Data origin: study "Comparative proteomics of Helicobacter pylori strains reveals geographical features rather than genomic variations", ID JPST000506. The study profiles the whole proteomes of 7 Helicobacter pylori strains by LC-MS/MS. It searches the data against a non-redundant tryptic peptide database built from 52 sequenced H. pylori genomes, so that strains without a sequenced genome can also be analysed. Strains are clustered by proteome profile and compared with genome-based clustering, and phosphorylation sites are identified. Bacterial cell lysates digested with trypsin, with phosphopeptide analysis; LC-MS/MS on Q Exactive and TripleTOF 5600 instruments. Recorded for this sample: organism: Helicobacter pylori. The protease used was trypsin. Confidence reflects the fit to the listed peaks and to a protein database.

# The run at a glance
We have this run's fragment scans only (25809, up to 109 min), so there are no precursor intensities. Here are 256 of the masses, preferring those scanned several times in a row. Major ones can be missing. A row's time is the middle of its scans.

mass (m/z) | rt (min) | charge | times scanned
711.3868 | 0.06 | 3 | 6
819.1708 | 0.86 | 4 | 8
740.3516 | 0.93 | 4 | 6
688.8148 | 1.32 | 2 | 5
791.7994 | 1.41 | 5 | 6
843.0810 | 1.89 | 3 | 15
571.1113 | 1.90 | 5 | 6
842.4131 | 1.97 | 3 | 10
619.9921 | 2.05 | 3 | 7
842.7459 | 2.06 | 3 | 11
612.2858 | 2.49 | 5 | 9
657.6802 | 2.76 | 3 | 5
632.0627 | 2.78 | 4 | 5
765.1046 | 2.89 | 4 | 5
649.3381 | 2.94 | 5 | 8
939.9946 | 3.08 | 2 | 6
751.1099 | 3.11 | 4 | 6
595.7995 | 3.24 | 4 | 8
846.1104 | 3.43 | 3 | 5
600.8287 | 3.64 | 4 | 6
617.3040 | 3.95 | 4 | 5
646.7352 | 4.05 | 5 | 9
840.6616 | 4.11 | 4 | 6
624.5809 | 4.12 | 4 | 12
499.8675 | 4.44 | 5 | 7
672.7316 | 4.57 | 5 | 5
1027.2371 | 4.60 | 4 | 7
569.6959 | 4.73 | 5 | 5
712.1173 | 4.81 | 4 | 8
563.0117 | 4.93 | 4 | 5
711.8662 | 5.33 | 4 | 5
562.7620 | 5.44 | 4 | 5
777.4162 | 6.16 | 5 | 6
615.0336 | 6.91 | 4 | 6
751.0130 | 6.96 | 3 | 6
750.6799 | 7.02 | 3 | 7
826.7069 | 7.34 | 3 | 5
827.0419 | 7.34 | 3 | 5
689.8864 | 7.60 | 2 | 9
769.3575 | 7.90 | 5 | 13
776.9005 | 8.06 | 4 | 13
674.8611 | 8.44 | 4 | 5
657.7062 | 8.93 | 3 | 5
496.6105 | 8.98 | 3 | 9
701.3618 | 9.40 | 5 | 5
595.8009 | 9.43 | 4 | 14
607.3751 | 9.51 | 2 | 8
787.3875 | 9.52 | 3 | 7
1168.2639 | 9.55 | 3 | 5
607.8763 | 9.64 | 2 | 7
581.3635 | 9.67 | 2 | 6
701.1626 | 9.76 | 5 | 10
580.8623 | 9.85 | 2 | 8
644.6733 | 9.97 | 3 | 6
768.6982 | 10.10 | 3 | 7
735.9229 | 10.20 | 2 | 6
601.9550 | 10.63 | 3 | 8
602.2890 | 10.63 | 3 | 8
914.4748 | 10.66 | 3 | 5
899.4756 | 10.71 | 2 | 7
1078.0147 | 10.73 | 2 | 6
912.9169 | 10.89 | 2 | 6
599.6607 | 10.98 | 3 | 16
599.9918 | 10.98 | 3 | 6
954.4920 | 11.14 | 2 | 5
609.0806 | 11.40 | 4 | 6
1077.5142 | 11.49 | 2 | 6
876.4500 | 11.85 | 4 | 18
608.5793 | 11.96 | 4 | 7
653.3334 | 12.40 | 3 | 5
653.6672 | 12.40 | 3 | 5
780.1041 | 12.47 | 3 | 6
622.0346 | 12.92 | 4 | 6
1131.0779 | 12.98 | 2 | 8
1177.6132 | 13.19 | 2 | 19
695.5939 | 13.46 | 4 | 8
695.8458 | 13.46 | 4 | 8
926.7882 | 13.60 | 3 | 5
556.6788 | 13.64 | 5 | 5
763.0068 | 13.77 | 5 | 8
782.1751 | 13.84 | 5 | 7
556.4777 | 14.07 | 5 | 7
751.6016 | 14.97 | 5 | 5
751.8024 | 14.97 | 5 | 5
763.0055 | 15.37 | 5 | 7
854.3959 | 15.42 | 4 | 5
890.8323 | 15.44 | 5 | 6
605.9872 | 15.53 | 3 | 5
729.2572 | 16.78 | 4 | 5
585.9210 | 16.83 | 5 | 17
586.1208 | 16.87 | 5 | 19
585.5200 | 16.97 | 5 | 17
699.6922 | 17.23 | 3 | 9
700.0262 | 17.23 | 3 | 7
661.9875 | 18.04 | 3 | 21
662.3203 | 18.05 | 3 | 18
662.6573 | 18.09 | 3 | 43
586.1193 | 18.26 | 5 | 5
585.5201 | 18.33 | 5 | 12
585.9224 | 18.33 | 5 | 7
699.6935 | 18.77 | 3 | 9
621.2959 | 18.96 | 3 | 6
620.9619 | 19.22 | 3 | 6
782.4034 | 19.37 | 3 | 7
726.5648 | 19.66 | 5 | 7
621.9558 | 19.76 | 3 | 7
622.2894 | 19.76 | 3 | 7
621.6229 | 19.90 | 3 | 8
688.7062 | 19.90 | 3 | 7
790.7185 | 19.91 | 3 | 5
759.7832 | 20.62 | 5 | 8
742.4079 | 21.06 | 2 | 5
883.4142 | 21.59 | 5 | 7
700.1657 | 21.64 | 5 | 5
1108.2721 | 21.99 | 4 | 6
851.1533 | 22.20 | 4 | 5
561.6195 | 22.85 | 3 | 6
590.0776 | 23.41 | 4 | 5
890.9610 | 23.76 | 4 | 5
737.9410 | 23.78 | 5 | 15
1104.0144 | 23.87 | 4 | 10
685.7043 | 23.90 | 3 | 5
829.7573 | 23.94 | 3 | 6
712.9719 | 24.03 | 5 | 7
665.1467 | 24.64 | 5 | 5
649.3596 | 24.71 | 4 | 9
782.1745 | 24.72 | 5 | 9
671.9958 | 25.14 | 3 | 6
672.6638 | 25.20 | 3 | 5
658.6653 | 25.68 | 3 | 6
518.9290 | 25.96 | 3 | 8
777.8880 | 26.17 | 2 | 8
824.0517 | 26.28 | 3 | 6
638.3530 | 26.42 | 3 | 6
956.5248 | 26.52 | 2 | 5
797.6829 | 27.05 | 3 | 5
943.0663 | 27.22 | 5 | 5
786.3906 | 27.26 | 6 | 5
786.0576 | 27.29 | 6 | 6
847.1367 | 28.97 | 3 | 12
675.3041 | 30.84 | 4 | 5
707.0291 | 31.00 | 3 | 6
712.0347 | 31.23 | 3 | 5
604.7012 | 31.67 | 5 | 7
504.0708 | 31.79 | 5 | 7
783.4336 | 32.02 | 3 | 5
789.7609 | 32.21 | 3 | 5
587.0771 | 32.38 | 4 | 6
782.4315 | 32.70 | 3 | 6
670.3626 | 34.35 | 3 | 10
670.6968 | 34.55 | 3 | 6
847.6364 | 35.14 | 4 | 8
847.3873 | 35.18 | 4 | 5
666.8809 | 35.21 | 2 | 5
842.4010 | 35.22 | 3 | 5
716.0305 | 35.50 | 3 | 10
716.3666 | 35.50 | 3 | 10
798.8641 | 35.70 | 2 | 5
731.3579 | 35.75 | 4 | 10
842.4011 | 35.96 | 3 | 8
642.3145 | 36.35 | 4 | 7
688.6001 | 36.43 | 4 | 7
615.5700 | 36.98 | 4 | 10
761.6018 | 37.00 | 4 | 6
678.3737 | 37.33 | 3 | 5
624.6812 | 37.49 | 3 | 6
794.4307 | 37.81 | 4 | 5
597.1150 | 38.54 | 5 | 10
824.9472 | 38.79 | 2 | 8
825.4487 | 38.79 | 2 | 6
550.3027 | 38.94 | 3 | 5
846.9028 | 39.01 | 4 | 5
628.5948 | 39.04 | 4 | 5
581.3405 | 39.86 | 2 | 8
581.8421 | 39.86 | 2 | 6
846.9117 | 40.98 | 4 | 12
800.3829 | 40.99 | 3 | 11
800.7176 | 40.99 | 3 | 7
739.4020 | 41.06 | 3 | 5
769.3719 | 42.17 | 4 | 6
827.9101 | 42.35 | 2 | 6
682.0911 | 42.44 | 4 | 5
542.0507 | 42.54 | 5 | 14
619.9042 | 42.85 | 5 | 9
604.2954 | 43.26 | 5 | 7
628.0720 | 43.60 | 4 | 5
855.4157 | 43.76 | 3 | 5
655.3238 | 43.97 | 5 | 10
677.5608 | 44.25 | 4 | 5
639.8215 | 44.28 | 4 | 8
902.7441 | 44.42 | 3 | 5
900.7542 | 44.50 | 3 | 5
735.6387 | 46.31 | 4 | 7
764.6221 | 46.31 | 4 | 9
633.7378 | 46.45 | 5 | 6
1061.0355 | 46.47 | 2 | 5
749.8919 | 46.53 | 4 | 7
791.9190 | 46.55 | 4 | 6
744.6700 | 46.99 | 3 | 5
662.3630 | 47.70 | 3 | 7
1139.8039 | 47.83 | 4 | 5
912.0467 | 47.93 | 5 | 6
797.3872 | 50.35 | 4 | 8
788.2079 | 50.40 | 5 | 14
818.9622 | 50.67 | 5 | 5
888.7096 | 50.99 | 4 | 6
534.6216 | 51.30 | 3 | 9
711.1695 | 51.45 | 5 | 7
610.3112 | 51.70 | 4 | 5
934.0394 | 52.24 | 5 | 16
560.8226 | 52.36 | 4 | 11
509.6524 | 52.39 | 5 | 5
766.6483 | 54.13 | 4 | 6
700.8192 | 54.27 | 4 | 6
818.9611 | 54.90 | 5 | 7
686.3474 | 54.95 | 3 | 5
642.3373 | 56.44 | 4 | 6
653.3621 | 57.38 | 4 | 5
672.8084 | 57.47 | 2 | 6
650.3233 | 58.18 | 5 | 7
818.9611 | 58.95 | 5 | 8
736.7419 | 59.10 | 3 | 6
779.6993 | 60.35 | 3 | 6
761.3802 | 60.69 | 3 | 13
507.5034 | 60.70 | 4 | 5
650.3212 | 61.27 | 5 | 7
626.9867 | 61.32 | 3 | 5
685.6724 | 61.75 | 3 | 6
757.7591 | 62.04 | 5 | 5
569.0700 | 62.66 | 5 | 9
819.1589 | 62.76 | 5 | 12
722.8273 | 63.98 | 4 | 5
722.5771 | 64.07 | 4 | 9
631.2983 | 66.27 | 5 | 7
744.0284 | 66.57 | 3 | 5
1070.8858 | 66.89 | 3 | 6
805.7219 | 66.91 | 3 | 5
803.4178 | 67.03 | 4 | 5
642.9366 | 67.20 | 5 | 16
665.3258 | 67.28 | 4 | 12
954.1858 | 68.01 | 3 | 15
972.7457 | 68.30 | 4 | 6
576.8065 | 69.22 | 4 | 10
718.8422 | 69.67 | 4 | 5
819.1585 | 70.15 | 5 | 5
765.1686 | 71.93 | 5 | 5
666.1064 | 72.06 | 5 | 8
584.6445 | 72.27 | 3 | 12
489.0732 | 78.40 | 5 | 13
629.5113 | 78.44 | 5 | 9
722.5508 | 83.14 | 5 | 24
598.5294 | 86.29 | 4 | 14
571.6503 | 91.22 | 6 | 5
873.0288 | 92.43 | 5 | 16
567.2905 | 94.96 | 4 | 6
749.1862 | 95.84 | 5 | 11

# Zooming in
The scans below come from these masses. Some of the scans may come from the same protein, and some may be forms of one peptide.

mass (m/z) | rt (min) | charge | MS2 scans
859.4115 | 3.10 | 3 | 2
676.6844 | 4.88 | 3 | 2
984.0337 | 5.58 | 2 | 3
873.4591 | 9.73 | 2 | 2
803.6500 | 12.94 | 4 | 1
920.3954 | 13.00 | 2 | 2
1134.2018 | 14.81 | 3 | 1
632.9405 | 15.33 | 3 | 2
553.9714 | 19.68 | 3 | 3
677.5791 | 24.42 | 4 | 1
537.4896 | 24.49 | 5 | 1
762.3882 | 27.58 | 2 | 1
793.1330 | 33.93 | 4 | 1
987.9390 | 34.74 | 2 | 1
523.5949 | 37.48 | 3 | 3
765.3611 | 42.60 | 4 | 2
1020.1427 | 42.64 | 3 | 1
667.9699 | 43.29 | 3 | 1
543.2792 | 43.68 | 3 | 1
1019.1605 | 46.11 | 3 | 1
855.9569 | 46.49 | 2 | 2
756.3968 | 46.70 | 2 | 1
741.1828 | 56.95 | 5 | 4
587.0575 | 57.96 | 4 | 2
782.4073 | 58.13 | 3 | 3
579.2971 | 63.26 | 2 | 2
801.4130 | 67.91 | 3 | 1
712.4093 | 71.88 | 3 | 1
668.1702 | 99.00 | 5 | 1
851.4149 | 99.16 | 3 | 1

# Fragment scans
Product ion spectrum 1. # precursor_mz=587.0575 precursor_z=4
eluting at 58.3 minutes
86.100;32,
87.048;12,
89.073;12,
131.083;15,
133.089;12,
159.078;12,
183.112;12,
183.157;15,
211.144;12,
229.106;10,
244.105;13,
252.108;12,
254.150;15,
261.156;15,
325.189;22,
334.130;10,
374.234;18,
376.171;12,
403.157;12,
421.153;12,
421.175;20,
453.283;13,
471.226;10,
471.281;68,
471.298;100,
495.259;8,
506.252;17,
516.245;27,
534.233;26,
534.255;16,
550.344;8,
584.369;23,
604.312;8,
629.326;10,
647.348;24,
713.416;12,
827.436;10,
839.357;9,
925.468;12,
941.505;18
Peak labels:
y2^2+: 131.083
b2: 159.078
LP internal: 211.144
y2: 261.156
PLN internal: 325.189
y3: 374.234
b4-H2O: 403.157
b4: 421.175
y4-H2O: 453.283
y4: 471.298
b5-H2O: 516.245
b5: 534.255
y5: 584.369
b6-H2O: 629.326
b6: 647.348
y6: 713.416
y8: 941.505
Interpretation: SAFDLIINATSASLNNELPLNK
Conf.: fairly confident
Source protein: shikimate dehydrogenase (NADP(+)) (HG562_06130, A0AAE7P5V1)

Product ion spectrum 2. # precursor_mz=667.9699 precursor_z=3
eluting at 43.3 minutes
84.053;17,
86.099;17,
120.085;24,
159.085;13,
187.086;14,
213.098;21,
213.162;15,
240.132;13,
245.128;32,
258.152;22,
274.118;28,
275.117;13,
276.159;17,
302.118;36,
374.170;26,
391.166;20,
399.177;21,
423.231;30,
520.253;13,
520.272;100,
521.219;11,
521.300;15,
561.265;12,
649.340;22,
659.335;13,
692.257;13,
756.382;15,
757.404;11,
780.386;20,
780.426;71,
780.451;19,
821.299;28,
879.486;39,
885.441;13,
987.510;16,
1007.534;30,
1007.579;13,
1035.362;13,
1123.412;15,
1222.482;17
Peak labels: no ion series assigned
Interpretation: unassigned

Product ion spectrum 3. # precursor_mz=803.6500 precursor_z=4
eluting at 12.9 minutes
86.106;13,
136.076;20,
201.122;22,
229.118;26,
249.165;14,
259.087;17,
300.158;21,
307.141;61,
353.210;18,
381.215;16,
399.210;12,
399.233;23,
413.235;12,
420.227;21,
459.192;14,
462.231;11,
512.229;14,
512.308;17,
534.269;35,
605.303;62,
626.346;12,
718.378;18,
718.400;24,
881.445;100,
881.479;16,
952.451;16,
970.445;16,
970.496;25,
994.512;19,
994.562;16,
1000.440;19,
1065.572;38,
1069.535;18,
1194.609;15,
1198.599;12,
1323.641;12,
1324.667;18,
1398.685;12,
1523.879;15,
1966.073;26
Peak labels:
immonium Y: 136.076
a2: 201.122
b2: 229.118
y13: 1523.879
y17: 1966.073
Interpretation: LDYTSSTSNNYAYAHAVETLLNLEIPRR
Conf.: tentative
Source protein: a variant or close relative of NADH-quinone oxidoreductase subunit D (nuoD, Q9ZJW4), if the peptide is right

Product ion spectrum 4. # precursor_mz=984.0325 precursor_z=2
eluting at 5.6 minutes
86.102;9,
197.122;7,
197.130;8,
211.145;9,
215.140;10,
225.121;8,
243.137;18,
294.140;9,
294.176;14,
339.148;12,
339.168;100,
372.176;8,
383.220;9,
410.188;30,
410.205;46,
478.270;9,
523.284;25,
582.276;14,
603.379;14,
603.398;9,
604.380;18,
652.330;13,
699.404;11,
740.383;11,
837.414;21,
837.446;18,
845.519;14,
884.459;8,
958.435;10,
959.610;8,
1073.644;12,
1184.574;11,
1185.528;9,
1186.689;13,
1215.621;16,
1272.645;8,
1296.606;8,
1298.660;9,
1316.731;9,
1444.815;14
Peak labels:
a2: 197.130
b2: 225.121
y2: 294.176
b3: 339.168
LEE internal: 372.176
b4: 410.205
b5: 523.284
y5: 603.379
b6: 652.330
b15^2+: 837.446
y7: 845.519
y9: 1073.644
y10: 1186.689
y12: 1444.815
Interpretation: [Gln->pyro-Glu]-QLNALEELDINKPLVFK
Conf.: confident
Source protein: DNA polymerase III subunit alpha (dnaE, P56157)

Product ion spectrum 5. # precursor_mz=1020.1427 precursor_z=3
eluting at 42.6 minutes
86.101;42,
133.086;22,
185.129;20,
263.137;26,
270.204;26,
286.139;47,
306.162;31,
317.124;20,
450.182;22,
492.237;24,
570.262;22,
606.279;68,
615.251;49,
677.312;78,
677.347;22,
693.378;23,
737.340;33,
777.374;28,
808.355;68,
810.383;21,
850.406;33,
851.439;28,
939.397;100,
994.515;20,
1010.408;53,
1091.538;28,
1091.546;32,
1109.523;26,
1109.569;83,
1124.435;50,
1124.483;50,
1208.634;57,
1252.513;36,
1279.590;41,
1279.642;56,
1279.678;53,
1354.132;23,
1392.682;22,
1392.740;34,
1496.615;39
Peak labels:
AL internal: 185.129
b3: 286.139
y2: 306.162
y3: 492.237
y4: 606.279
y5: 677.312
y6: 808.355
y7: 939.397
b11-H2O: 1091.546
b11: 1109.569
y9: 1124.483
b12: 1208.634
b13: 1279.678
b14: 1392.740
y12: 1496.615
Interpretation: GVELSNHLTSAVALIGDEQNAMMANWMR
Conf.: fairly confident
Source protein: a variant or close relative of Chaperone protein HtpG (htpG, P56116)

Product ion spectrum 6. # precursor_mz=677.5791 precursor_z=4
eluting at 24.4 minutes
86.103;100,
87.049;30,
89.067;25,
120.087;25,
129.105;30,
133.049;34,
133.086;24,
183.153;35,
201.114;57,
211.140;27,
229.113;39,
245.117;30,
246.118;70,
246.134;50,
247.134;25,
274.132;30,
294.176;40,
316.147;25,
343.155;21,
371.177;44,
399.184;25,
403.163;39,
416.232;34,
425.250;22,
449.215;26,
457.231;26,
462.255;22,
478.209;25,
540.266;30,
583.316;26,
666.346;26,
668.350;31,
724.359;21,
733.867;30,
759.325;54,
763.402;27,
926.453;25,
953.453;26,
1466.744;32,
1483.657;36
Peak labels:
y2: 294.176
b3: 403.163
y5: 666.346
y12-H2O^2+: 724.359
b6: 759.325
Interpretation: C[Carbamidomethyl]IELNEPIC[Carbamidomethyl]ILEDDITLKEDFK
Conf.: tentative
Source protein: Glycosyltransferase family 25 protein (HK440_03470, A0AAE7ARY0), if the peptide is right

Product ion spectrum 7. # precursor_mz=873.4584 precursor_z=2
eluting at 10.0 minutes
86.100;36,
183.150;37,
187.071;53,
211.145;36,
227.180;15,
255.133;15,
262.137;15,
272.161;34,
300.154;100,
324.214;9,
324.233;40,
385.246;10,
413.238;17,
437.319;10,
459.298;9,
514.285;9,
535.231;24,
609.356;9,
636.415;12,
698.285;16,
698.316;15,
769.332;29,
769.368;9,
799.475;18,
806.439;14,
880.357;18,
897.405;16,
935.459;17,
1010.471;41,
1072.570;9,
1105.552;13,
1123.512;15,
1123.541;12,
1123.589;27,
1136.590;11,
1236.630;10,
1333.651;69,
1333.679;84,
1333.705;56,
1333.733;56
Peak labels:
b2: 187.071
IP internal: 211.145
y2: 262.137
a3: 272.161
b3: 300.154
b4: 413.238
y5: 535.231
y6: 698.285
y7: 769.332
y8-NH3: 880.357
y8: 897.405
y9: 1010.471
y10-H2O: 1105.552
y10: 1123.541
y11: 1236.630
y12: 1333.705
Interpretation: DALIPILIQAYSADDK
Conf.: leaning

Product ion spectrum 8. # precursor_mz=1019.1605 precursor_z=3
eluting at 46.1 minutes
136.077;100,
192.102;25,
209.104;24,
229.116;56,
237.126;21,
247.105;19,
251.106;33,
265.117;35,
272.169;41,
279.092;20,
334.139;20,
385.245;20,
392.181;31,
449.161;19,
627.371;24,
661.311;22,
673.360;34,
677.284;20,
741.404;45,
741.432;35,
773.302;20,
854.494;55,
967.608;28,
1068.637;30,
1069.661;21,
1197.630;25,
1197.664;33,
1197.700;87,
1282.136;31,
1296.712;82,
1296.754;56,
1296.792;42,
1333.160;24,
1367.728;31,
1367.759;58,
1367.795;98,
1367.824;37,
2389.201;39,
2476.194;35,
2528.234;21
Peak labels:
immonium Y: 136.077
AH internal: 209.104
b2: 229.116
YT-H2O internal: 247.105
YT internal: 265.117
y2: 272.169
b3: 392.181
y5: 627.371
y6: 741.432
y7: 854.494
y8: 967.608
y9: 1068.637
y10: 1197.700
y23^2+: 1282.136
y11: 1296.754
y12: 1367.795
y21: 2389.201
Interpretation: LDYTSSTSNNYAYAHAVETLLNLEIPR
Conf.: confident
Source protein: a variant or close relative of NADH-quinone oxidoreductase subunit D (nuoD, Q9ZJW4)

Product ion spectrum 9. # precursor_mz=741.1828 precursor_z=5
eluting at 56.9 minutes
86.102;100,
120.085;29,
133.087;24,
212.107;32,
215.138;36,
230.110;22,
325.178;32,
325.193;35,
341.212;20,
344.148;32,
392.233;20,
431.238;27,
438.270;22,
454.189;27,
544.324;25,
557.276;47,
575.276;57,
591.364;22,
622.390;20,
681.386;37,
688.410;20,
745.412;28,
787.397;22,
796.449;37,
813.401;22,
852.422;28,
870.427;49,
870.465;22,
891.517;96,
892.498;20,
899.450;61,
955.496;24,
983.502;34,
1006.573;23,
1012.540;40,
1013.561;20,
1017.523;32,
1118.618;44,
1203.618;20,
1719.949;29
Peak labels:
a2: 215.138
y3: 431.238
PLNI internal: 438.270
y4: 544.324
b5-H2O: 557.276
b5: 575.276
PLNIIA internal: 622.390
y5: 681.386
PLHLHF internal: 745.412
y13^2+: 796.449
y7: 891.517
b8: 899.450
b9: 1012.540
y14: 1719.949
Interpretation: EIFNAPLNIIANPNC[Carbamidomethyl]STIQMTQILNPLHLHFK
Conf.: fairly confident
Source protein: Aspartate-semialdehyde dehydrogenase (asd, Q9ZK28)

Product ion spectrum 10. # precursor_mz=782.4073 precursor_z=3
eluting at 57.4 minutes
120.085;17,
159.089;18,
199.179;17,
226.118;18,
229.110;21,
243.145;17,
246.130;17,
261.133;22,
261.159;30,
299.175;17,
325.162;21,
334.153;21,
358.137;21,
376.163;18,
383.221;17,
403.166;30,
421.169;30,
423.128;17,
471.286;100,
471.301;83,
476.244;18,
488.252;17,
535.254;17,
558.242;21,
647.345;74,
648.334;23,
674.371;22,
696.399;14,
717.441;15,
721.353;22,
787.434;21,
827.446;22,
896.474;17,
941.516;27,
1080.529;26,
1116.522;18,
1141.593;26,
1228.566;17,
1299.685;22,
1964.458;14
Same neutral mass as scan 1, at another charge. Recurring here: scan 1's b4, b6, y2 and y8.
Peak labels:
y2-H2O: 243.145
y2: 261.159
NNE internal: 358.137
b4-H2O: 403.166
b4: 421.169
y4: 471.286
b6: 647.345
y6-NH3: 696.399
y7: 827.446
y8: 941.516
y12: 1299.685
Interpretation: SAFDLIINATSASLNNELPLNK
Conf.: fairly confident
Source protein: shikimate dehydrogenase (NADP(+)) (HG562_06130, A0AAE7P5V1)

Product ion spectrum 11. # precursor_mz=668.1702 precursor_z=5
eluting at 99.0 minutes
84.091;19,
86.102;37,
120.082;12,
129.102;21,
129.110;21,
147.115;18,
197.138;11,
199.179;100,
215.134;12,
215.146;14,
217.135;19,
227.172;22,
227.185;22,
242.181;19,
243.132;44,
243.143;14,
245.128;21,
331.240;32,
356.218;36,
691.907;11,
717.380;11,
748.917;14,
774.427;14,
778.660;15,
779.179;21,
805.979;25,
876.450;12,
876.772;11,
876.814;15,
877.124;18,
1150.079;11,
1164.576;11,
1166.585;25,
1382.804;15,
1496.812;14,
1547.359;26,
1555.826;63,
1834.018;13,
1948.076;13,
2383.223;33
Peak labels:
immonium F: 120.082
y1-H2O: 129.102
y1: 147.115
a2: 199.179
PF-CO internal: 217.135
b2: 227.172
LE internal: 243.132
PF internal: 245.128
y3: 331.240
b3: 356.218
y12^2+: 691.907
y13^2+: 748.917
y23^3+: 876.450
y12: 1382.804
y27-NH3^2+: 1547.359
y27^2+: 1555.826
y16: 1834.018
y21: 2383.223
Interpretation: LLELLKPFSFSDLSHLNPTQLDRLLDALK
Conf.: fairly confident
Source protein: a variant or close relative of Glutamate--tRNA ligase 1 (gltX1, P96551)

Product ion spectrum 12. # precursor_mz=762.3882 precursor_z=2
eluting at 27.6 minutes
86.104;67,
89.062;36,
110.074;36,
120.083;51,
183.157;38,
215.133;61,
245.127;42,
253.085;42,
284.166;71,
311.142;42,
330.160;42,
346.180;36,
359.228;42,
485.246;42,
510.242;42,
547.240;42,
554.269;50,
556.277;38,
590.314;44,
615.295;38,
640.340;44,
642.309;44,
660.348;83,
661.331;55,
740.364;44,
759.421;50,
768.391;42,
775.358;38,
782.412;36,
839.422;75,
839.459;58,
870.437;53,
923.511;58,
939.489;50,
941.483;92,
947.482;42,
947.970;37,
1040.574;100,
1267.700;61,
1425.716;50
Peak labels: no ion series assigned
Interpretation: unknown

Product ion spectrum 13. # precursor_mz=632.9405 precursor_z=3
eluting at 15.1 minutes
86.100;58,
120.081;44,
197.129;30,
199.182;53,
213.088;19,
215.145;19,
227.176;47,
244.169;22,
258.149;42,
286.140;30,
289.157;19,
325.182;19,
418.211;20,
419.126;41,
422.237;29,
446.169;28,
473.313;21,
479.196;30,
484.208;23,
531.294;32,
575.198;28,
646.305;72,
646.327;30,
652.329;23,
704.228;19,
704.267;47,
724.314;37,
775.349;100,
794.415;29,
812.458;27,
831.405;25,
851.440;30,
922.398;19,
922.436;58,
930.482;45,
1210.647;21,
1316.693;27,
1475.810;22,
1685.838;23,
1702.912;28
Peak labels:
immonium F: 120.081
a2: 258.149
b2: 286.140
y2: 289.157
y3: 418.211
C[Carbamidomethyl]EE internal: 419.126
b3: 446.169
y4: 531.294
y5: 646.305
b5: 704.267
y6: 775.349
y7: 922.436
Interpretation: [Carbamidomethyl]-DLC[Carbamidomethyl]EEISAFEDLENR
Conf.: leaning
Source protein: Adenylosuccinate synthetase (purA, P56137), if the peptide is right

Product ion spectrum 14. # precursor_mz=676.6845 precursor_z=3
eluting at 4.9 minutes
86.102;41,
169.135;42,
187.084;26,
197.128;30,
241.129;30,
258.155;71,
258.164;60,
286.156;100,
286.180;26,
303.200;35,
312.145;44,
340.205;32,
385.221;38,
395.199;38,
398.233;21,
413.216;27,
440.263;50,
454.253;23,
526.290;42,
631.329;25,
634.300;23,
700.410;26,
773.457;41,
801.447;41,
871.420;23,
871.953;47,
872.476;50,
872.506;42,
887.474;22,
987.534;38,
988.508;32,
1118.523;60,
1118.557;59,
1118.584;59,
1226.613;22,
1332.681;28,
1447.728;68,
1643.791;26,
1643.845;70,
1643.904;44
Peak labels:
VP internal: 197.128
a2: 258.164
b2: 286.156
y3-NH3: 286.180
y3: 303.200
b3: 385.221
y4: 440.263
y6: 700.410
y7: 801.447
y16^2+: 871.953
y8: 872.506
y9: 987.534
y10: 1118.557
y12: 1332.681
y13: 1447.728
y15: 1643.845
Interpretation: WVVPVDTIMDATFIHGVK
Conf.: confident
Source protein: Glycosyltransferase family 25 protein (HK440_03470, A0AAE7ARY0)

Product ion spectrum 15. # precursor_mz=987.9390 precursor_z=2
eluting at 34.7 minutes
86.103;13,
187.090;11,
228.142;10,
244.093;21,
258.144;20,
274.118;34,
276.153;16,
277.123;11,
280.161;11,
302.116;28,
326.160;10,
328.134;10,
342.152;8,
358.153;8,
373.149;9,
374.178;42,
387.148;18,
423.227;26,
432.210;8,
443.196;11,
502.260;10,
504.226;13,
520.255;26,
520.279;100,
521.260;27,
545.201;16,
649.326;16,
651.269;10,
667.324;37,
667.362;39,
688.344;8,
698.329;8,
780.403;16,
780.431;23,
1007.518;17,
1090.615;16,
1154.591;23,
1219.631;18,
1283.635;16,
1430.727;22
Peak labels:
NE internal: 244.093
y2-H2O: 258.144
a2: 274.118
y2: 276.153
b2: 302.116
y3: 423.227
y4-H2O: 502.260
y4: 520.279
b4: 545.201
y5-H2O: 649.326
y6: 780.431
y10: 1154.591
y11-CH4SO: 1219.631
y11: 1283.635
y12: 1430.727
Interpretation: DWNEFEM[Oxidation]GAVLFPFEK
Conf.: confident
Source protein: 4Fe-4S binding protein (porD, G5EAS0)

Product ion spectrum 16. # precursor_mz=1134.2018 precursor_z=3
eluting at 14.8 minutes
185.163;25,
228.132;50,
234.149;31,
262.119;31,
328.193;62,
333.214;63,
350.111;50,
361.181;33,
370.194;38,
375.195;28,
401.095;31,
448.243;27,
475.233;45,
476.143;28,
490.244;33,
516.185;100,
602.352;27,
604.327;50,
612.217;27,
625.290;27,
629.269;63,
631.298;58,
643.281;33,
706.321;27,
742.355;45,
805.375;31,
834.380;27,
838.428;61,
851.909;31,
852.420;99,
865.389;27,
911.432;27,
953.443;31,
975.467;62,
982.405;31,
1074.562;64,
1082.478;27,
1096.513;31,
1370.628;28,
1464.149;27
Peak labels:
a2: 185.163
y2: 234.149
b3: 328.193
y3: 333.214
y4: 448.243
y6: 604.327
b7: 706.321
b8-CH4SO: 805.375
y8: 838.428
y16^2+: 851.909
y10: 1074.562
b10: 1096.513
Interpretation: VIDM[Oxidation]SSGYLNLNFVEPSSEDIVHSFGVDVSK
Conf.: fairly confident
Source protein: Neuraminyllactose-binding hemagglutinin (F7218_05985, A0A7K1P149)

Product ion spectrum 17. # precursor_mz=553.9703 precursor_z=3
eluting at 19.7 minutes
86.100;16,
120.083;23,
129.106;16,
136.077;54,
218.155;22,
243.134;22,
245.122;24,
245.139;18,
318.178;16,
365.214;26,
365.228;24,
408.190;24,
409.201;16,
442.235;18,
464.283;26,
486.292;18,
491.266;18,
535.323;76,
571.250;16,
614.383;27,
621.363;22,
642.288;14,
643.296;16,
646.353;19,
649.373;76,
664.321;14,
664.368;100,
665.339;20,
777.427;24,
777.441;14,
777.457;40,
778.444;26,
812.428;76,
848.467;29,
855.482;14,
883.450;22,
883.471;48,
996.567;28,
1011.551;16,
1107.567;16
Peak labels:
immonium F: 120.083
immonium Y: 136.077
LE internal: 243.134
AVF internal: 318.178
y3: 365.214
PFY internal: 408.190
b7^2+: 442.235
y4: 464.283
y5: 535.323
PFYYA internal: 642.288
y6-H2O: 646.353
b5: 649.373
y6: 664.368
y7: 777.457
b6: 812.428
a7: 855.482
b7: 883.471
b8: 996.567
y9: 1011.551
b9-H2O: 1107.567
Interpretation: KLPFYYALEAVFAK
Conf.: tentative
Other possibilities: KIPFYYALEAVFAK [tentative]
Leucine and isoleucine cannot be told apart here.
Source protein: Tetratricopeptide repeat protein (HPATCC43504_00052, A0AAD1D9I2)

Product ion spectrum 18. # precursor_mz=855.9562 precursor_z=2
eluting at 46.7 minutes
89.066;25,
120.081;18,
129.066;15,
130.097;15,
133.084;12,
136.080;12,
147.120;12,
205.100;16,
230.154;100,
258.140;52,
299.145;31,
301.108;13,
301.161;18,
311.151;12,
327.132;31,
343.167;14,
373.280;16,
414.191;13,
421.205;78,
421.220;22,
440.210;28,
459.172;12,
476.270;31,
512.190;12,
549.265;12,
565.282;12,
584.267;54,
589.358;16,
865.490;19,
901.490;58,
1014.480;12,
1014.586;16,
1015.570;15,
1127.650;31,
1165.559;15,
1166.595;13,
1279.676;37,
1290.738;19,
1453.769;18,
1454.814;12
Peak labels:
a2: 230.154
b2: 258.140
YY internal: 327.132
y3: 373.280
b3: 421.205
b4: 584.267
y8: 901.490
y9: 1014.586
y10: 1127.650
y11: 1290.738
y12: 1453.769
Interpretation: [Carbamidomethyl]-SIYYLLGENLDLLK
Conf.: doubtful
Source protein: Chaperone protein HtpG (htpG, P56116), if the peptide is right

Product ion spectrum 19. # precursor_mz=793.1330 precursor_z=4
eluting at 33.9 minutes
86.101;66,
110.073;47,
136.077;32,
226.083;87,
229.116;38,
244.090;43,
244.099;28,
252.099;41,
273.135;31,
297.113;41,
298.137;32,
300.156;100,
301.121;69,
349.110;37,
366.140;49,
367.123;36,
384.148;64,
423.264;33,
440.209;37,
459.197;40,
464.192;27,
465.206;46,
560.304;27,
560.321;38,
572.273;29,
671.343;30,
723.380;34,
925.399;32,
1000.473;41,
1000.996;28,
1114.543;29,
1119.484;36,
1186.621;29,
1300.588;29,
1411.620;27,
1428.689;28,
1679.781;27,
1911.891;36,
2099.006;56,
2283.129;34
Peak labels:
immonium H: 110.073
immonium Y: 136.077
b2-H2O: 226.083
b2: 244.090
b3-H2O: 297.113
AID internal: 300.156
b4-H2O: 384.148
y3: 423.264
SAYH internal: 459.197
YYH internal: 464.192
y4: 560.321
y5: 723.380
y16^2+: 1000.473
y8: 1114.543
y10: 1300.588
y11-NH3: 1411.620
y11: 1428.689
y17: 2099.006
y19: 2283.129
Interpretation: ENASVSAIDALVSAYHLQDADLYYHYLK
Conf.: fairly confident
Source protein: Tetratricopeptide repeat protein (HPATCC43504_00052, A0AAD1D9I2)

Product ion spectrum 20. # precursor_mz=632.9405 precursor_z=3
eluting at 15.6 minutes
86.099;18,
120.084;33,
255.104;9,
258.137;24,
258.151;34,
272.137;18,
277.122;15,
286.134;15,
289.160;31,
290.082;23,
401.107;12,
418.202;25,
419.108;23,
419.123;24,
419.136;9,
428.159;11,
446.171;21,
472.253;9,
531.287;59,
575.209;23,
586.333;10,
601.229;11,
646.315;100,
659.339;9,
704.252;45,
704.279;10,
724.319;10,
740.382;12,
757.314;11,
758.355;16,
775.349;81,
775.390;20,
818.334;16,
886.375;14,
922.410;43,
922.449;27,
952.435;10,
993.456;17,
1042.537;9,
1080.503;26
Peak labels:
y2-NH3: 272.137
b2: 286.134
y2: 289.160
y3: 418.202
C[Carbamidomethyl]EE internal: 419.123
b3-H2O: 428.159
b3: 446.171
y4: 531.287
b4: 575.209
y5: 646.315
b5: 704.252
y6: 775.349
y7: 922.410
y8: 993.456
y9: 1080.503
Interpretation: [Carbamidomethyl]-DLC[Carbamidomethyl]EEISAFEDLENR
Conf.: leaning
Source protein: Adenylosuccinate synthetase (purA, P56137), if the peptide is right

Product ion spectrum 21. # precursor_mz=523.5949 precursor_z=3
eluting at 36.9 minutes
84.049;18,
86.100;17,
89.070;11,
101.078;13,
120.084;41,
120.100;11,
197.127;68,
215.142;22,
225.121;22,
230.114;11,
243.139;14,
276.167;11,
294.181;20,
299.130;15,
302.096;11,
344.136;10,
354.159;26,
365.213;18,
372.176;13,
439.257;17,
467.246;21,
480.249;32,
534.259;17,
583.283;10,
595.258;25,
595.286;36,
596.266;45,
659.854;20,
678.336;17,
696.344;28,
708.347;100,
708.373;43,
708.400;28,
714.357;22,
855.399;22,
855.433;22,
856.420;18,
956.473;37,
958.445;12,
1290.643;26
Peak labels:
immonium F: 120.084
a2: 215.142
b2-H2O: 225.121
QT internal: 230.114
y2: 294.181
DDA internal: 302.096
y3: 365.213
b3: 372.176
b4-H2O: 467.246
y4: 480.249
y9-NH3^2+: 534.259
b6-H2O: 696.344
y6: 708.347
b6: 714.357
y7: 855.433
y8: 956.473
Interpretation: EIEIQTFLDDAFK
Conf.: confident
Source protein: 16S rRNA (Guanine(966)-N(2))-methyltransferase RsmD (B0X41_06020, A0AB36KCH6)

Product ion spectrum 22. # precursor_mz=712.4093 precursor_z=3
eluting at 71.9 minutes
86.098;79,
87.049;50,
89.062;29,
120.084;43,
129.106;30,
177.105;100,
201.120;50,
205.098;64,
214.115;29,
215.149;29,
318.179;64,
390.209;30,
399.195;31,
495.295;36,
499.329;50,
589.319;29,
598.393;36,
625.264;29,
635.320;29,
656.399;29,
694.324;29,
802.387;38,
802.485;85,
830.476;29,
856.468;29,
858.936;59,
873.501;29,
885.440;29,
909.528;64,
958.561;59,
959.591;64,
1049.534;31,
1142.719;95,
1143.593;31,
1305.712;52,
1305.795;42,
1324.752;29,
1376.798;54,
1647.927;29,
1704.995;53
Peak labels:
immonium L/I: 86.098
immonium F: 120.084
a2: 177.105
b2: 205.098
GVG internal: 214.115
b3: 318.179
y4: 499.329
y5: 598.393
y7: 802.485
b9: 830.476
y18^2+: 909.528
y9: 958.561
y11: 1142.719
y13: 1376.798
y16: 1647.927
y17: 1704.995
Interpretation: GFILGSALAYALGVGFVPVRK
Conf.: confident
Source protein: Adenine phosphoribosyltransferase (apt, O25296)

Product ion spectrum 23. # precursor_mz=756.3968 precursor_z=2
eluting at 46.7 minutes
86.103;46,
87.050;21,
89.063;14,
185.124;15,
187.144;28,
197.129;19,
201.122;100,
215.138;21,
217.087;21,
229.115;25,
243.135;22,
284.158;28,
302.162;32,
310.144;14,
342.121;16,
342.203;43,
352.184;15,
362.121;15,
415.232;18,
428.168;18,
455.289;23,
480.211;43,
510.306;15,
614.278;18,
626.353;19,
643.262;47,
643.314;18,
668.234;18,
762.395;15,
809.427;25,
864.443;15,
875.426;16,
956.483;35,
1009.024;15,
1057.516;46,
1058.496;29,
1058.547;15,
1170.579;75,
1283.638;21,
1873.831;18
Peak labels:
a2: 201.122
b2: 229.115
b3: 342.203
b4: 455.289
y4: 480.211
y8: 956.483
y9: 1057.516
Interpretation: DILLTSLIYSMDK
Conf.: fairly confident
Source protein: site-specific DNA-methyltransferase (adenine-specific) (fokIM_2, A0AAD1DAA5)

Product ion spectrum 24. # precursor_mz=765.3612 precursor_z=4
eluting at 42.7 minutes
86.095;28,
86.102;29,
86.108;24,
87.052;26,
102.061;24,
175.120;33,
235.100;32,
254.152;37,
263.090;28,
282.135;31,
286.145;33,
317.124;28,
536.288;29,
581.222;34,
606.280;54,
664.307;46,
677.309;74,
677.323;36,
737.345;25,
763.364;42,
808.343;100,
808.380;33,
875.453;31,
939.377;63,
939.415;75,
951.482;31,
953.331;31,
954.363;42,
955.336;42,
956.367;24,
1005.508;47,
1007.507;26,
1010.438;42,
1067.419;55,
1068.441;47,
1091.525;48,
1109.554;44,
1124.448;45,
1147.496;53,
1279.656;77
Same neutral mass as scan 5, at another charge and at about the same time. The peaks in common include that scan's b3, b11, b13, y4, y5 and y7.
Peak labels:
immonium L/I: 86.095
y1: 175.120
b3: 286.145
y4: 606.280
y5: 677.323
b7: 737.345
y7: 939.415
b9: 951.482
y8: 1010.438
b11: 1109.554
b13: 1279.656
Interpretation: GVELSNHLTSAVALIGDEQNAMMANWMR
Conf.: fairly confident
Source protein: a variant or close relative of Chaperone protein HtpG (htpG, P56116)

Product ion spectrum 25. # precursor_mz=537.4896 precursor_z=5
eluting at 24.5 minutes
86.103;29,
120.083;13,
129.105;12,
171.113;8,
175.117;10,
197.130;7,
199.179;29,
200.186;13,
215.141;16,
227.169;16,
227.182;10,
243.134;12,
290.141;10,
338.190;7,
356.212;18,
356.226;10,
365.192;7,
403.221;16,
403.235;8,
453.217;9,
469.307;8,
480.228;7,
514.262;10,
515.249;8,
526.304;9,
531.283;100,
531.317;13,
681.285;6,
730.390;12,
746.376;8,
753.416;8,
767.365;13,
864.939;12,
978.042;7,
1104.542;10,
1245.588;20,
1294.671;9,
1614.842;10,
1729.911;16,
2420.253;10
Peak labels:
immonium F: 120.083
y1: 175.117
a2: 199.179
b2: 227.169
y2: 290.141
b3: 356.212
y6^2+: 365.192
y3: 403.235
b4: 469.307
y4-NH3: 514.262
y4: 531.283
PFSFSD internal: 681.285
b17^2+: 978.042
Interpretation: LLELLKPFSFSDLSHLNPTQLDR
Conf.: fairly confident
Source protein: a variant or close relative of Glutamate--tRNA ligase 1 (gltX1, P96551)

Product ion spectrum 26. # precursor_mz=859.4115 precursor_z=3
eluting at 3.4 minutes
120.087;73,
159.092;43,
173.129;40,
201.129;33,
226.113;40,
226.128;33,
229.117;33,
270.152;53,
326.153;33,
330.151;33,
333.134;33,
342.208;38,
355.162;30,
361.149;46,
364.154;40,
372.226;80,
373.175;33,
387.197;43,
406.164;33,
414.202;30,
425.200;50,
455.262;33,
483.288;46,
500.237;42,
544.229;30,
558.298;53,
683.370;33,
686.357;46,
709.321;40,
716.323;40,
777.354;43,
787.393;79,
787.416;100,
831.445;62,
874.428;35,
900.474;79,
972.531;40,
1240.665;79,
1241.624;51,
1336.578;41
Peak labels: no ion series assigned
Interpretation: none found

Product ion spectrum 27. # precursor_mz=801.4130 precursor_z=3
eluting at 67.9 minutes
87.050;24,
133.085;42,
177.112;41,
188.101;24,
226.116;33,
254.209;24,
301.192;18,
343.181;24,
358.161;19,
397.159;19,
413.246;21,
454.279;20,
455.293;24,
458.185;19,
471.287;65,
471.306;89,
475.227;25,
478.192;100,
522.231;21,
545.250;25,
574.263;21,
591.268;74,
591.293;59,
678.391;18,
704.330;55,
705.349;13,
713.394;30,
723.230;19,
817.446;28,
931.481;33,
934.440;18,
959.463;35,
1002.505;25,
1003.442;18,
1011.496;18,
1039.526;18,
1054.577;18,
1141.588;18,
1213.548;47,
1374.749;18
Peak labels:
a2: 188.101
y4: 471.287
b4: 478.192
b5: 591.268
b7: 817.446
b8: 931.481
b9: 1002.505
y9: 1054.577
y10: 1141.588
Interpretation: [Carbamidomethyl]-SAFDLIINATSASLNNELPLNK
Conf.: doubtful
Source protein: shikimate dehydrogenase (NADP(+)) (HG562_06130, A0AAE7P5V1), if the peptide is right

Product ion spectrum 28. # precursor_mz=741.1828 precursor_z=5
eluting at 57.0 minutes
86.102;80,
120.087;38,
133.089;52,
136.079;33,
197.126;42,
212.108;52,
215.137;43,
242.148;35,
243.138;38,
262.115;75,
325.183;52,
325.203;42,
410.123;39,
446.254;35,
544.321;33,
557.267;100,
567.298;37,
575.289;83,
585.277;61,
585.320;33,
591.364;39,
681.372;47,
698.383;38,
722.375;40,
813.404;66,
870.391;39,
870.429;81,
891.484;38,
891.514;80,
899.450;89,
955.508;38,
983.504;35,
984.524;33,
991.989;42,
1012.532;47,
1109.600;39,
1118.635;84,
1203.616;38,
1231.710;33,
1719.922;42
Same precursor as scan 9 and at about the same time. Shared peaks include that scan's b5, b8, b9, y4, y5, y7 and y14.
Peak labels:
a2: 215.137
b2: 243.138
PLN internal: 325.183
y7^2+: 446.254
y4: 544.321
b5-H2O: 557.267
b5: 575.289
y5: 681.372
y7: 891.514
b8: 899.450
b9: 1012.532
y9: 1118.635
y10: 1231.710
y14: 1719.922
Interpretation: EIFNAPLNIIANPNC[Carbamidomethyl]STIQMTQILNPLHLHFK
Conf.: fairly confident
Source protein: Aspartate-semialdehyde dehydrogenase (asd, Q9ZK28)

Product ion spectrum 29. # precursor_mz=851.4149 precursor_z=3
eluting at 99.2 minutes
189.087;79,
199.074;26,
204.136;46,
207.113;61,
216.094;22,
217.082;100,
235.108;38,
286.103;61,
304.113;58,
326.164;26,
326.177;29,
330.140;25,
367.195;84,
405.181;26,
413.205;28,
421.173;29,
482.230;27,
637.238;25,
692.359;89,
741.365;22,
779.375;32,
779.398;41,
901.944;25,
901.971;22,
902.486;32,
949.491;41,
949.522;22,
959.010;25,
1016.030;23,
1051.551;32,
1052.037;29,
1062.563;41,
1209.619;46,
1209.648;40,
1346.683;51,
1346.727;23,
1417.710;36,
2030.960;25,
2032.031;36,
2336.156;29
Peak labels:
a2: 189.087
b2-H2O: 199.074
y2: 204.136
SF-CO internal: 207.113
b2: 217.082
SF internal: 235.108
b3-H2O: 286.103
b3: 304.113
y3: 367.195
SPLD internal: 413.205
SFAD internal: 421.173
y4: 482.230
b6: 637.238
y6: 692.359
y7: 779.398
y17^2+: 901.971
y9: 949.491
y18-H2O^2+: 949.522
y19^2+: 1016.030
y20^2+: 1051.551
y10: 1062.563
y11: 1209.648
y12: 1346.727
y22: 2336.156
Interpretation: SESFADIGQSIAHFLGLSPLDYGK
Conf.: confident
Source protein: Phosphopentomutase (deoB, P56195)

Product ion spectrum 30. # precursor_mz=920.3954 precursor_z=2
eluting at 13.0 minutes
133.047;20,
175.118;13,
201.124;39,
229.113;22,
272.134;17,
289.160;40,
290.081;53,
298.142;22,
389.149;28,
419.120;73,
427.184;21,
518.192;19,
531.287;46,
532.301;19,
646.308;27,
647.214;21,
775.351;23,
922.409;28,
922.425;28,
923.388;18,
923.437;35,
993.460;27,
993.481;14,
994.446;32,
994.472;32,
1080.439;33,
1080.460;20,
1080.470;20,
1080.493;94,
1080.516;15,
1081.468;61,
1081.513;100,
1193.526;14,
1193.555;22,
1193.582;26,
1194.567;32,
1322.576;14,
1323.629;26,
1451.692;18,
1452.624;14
Peak labels:
y1: 175.118
a2: 201.124
y2-NH3: 272.134
y2: 289.160
b3: 389.149
C[Carbamidomethyl]EE internal: 419.120
b4: 518.192
y4: 531.287
y5: 646.308
y6: 775.351
y7: 922.425
y8: 993.460
y8 M+1: 994.472
y9: 1080.493
y10: 1193.582
y12: 1451.692
Interpretation: DLC[Carbamidomethyl]EEISAFEDLENR
Conf.: confident
Source protein: Adenylosuccinate synthetase (purA, P56137)

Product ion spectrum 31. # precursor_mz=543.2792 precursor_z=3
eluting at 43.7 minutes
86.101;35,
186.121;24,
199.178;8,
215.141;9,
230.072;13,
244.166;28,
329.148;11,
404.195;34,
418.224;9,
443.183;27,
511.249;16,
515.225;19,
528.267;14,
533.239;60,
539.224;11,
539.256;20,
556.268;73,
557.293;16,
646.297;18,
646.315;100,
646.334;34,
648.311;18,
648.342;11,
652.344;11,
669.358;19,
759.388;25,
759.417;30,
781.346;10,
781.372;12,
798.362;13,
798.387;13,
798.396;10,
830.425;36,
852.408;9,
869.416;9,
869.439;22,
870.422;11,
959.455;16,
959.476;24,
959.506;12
Peak labels:
a2: 186.121
y2: 244.166
b3: 329.148
y3: 404.195
b4: 443.183
y4-H2O: 515.225
y9-NH3^2+: 528.267
y4: 533.239
b5-NH3: 539.256
b5: 556.268
y5: 646.315
b6: 669.358
y6: 759.417
b7-NH3: 781.372
b7: 798.396
b8-NH3: 852.408
b8: 869.439
y8: 959.476
Interpretation: [Carbamidomethyl]-GVDNLLEALLEC[Carbamidomethyl]PK
Conf.: leaning
Source protein: 4-hydroxy-tetrahydrodipicolinate reductase (dapB, A0ABD7CC77), if the peptide is right

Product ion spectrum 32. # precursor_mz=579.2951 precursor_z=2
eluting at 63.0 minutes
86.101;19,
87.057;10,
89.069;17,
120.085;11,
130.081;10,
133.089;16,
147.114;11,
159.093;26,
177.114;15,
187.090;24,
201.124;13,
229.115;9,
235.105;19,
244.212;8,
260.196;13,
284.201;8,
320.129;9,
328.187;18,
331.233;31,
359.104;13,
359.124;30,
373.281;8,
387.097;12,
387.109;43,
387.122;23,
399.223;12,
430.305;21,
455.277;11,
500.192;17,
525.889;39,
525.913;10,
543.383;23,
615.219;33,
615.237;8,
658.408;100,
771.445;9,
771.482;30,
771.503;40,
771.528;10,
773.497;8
Peak labels:
y1: 147.114
immonium W: 159.093
y2: 260.196
DLV internal: 328.187
y3: 331.233
b3: 387.109
DLVA internal: 399.223
y4: 430.305
b4: 500.192
y5: 543.383
b5: 615.219
y6: 658.408
y7: 771.503
Interpretation: C[Pyro-carbamidomethyl]GWLDLVALK
Conf.: leaning
Source protein: Adenylosuccinate synthetase (purA, P56137), if the peptide is right

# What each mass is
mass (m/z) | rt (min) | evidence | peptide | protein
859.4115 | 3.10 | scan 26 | unlabelled | -
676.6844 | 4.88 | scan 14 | WVVPVDTIMDATFIHGVK | Glycosyltransferase family 25 protein (A0AAE7ARY0)
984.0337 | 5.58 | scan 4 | [Gln->pyro-Glu]-QLNALEELDINKPLVFK | dnaE
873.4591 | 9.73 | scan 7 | DALIPILIQAYSADDK (uncertain) | -
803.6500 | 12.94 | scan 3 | LDYTSSTSNNYAYAHAVETLLNLEIPRR (only a guess) | a variant or close relative of nuoD, if the peptide is right
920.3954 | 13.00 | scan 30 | DLC[Carbamidomethyl]EEISAFEDLENR | purA
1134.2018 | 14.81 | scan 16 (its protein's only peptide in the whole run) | VIDM[Oxidation]SSGYLNLNFVEPSSEDIVHSFGVDVSK | Neuraminyllactose-binding hemagglutinin (A0A7K1P149) (rests on one peptide)
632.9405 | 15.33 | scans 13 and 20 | [Carbamidomethyl]-DLC[Carbamidomethyl]EEISAFEDLENR (uncertain) | purA, if the peptide is right
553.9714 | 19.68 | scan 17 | KLPFYYALEAVFAK (I or L uncertain) | Tetratricopeptide repeat protein (A0AAD1D9I2)
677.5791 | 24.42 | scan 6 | C[Carbamidomethyl]IELNEPIC[Carbamidomethyl]ILEDDITLKEDFK (uncertain) | Glycosyltransferase family 25 protein (A0AAE7ARY0), if the peptide is right
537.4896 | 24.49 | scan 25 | LLELLKPFSFSDLSHLNPTQLDR | a variant or close relative of gltX1
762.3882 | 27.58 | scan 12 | unlabelled | -
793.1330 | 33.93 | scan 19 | ENASVSAIDALVSAYHLQDADLYYHYLK | Tetratricopeptide repeat protein (A0AAD1D9I2)
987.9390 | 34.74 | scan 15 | DWNEFEM[Oxidation]GAVLFPFEK | porD
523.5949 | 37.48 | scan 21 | EIEIQTFLDDAFK | 16S rRNA (Guanine(966)-N(2))-methyltransferase RsmD (A0AB36KCH6)
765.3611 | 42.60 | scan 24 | GVELSNHLTSAVALIGDEQNAMMANWMR | a variant or close relative of htpG
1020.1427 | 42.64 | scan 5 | GVELSNHLTSAVALIGDEQNAMMANWMR | a variant or close relative of htpG
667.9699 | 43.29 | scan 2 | unlabelled | -
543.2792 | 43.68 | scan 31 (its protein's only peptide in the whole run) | [Carbamidomethyl]-GVDNLLEALLEC[Carbamidomethyl]PK (uncertain) | dapB, if the peptide is right (rests on one peptide)
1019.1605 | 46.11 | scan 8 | LDYTSSTSNNYAYAHAVETLLNLEIPR | a variant or close relative of nuoD
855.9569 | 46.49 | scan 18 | [Carbamidomethyl]-SIYYLLGENLDLLK (only a guess) | htpG, if the peptide is right
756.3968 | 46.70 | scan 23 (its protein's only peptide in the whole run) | DILLTSLIYSMDK | site-specific DNA-methyltransferase (adenine-specific) (A0AAD1DAA5) (rests on one peptide)
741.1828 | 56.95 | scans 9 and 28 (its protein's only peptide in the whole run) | EIFNAPLNIIANPNC[Carbamidomethyl]STIQMTQILNPLHLHFK | asd (rests on one peptide)
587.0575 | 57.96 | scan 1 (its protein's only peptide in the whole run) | SAFDLIINATSASLNNELPLNK | shikimate dehydrogenase (NADP(+)) (A0AAE7P5V1) (rests on one peptide)
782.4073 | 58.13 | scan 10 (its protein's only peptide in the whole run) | SAFDLIINATSASLNNELPLNK | shikimate dehydrogenase (NADP(+)) (A0AAE7P5V1) (rests on one peptide)
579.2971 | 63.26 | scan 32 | C[Pyro-carbamidomethyl]GWLDLVALK (uncertain) | purA, if the peptide is right
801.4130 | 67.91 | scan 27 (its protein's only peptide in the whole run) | [Carbamidomethyl]-SAFDLIINATSASLNNELPLNK (only a guess) | shikimate dehydrogenase (NADP(+)) (A0AAE7P5V1), if the peptide is right (rests on one peptide)
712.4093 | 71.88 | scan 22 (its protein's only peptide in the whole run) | GFILGSALAYALGVGFVPVRK | apt (rests on one peptide)
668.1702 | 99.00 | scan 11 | LLELLKPFSFSDLSHLNPTQLDRLLDALK | a variant or close relative of gltX1
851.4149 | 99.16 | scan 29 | SESFADIGQSIAHFLGLSPLDYGK | deoB

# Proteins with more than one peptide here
- Scans 11 and 25: 2 peptides of Glutamate--tRNA ligase 1 (gltX1, P96551) or of its close relatives.
- Scans 17 and 19: 2 peptides of Tetratricopeptide repeat protein (HPATCC43504_00052, A0AAD1D9I2). These scans cover residues 206-233 and 602-615 of its 844 residues.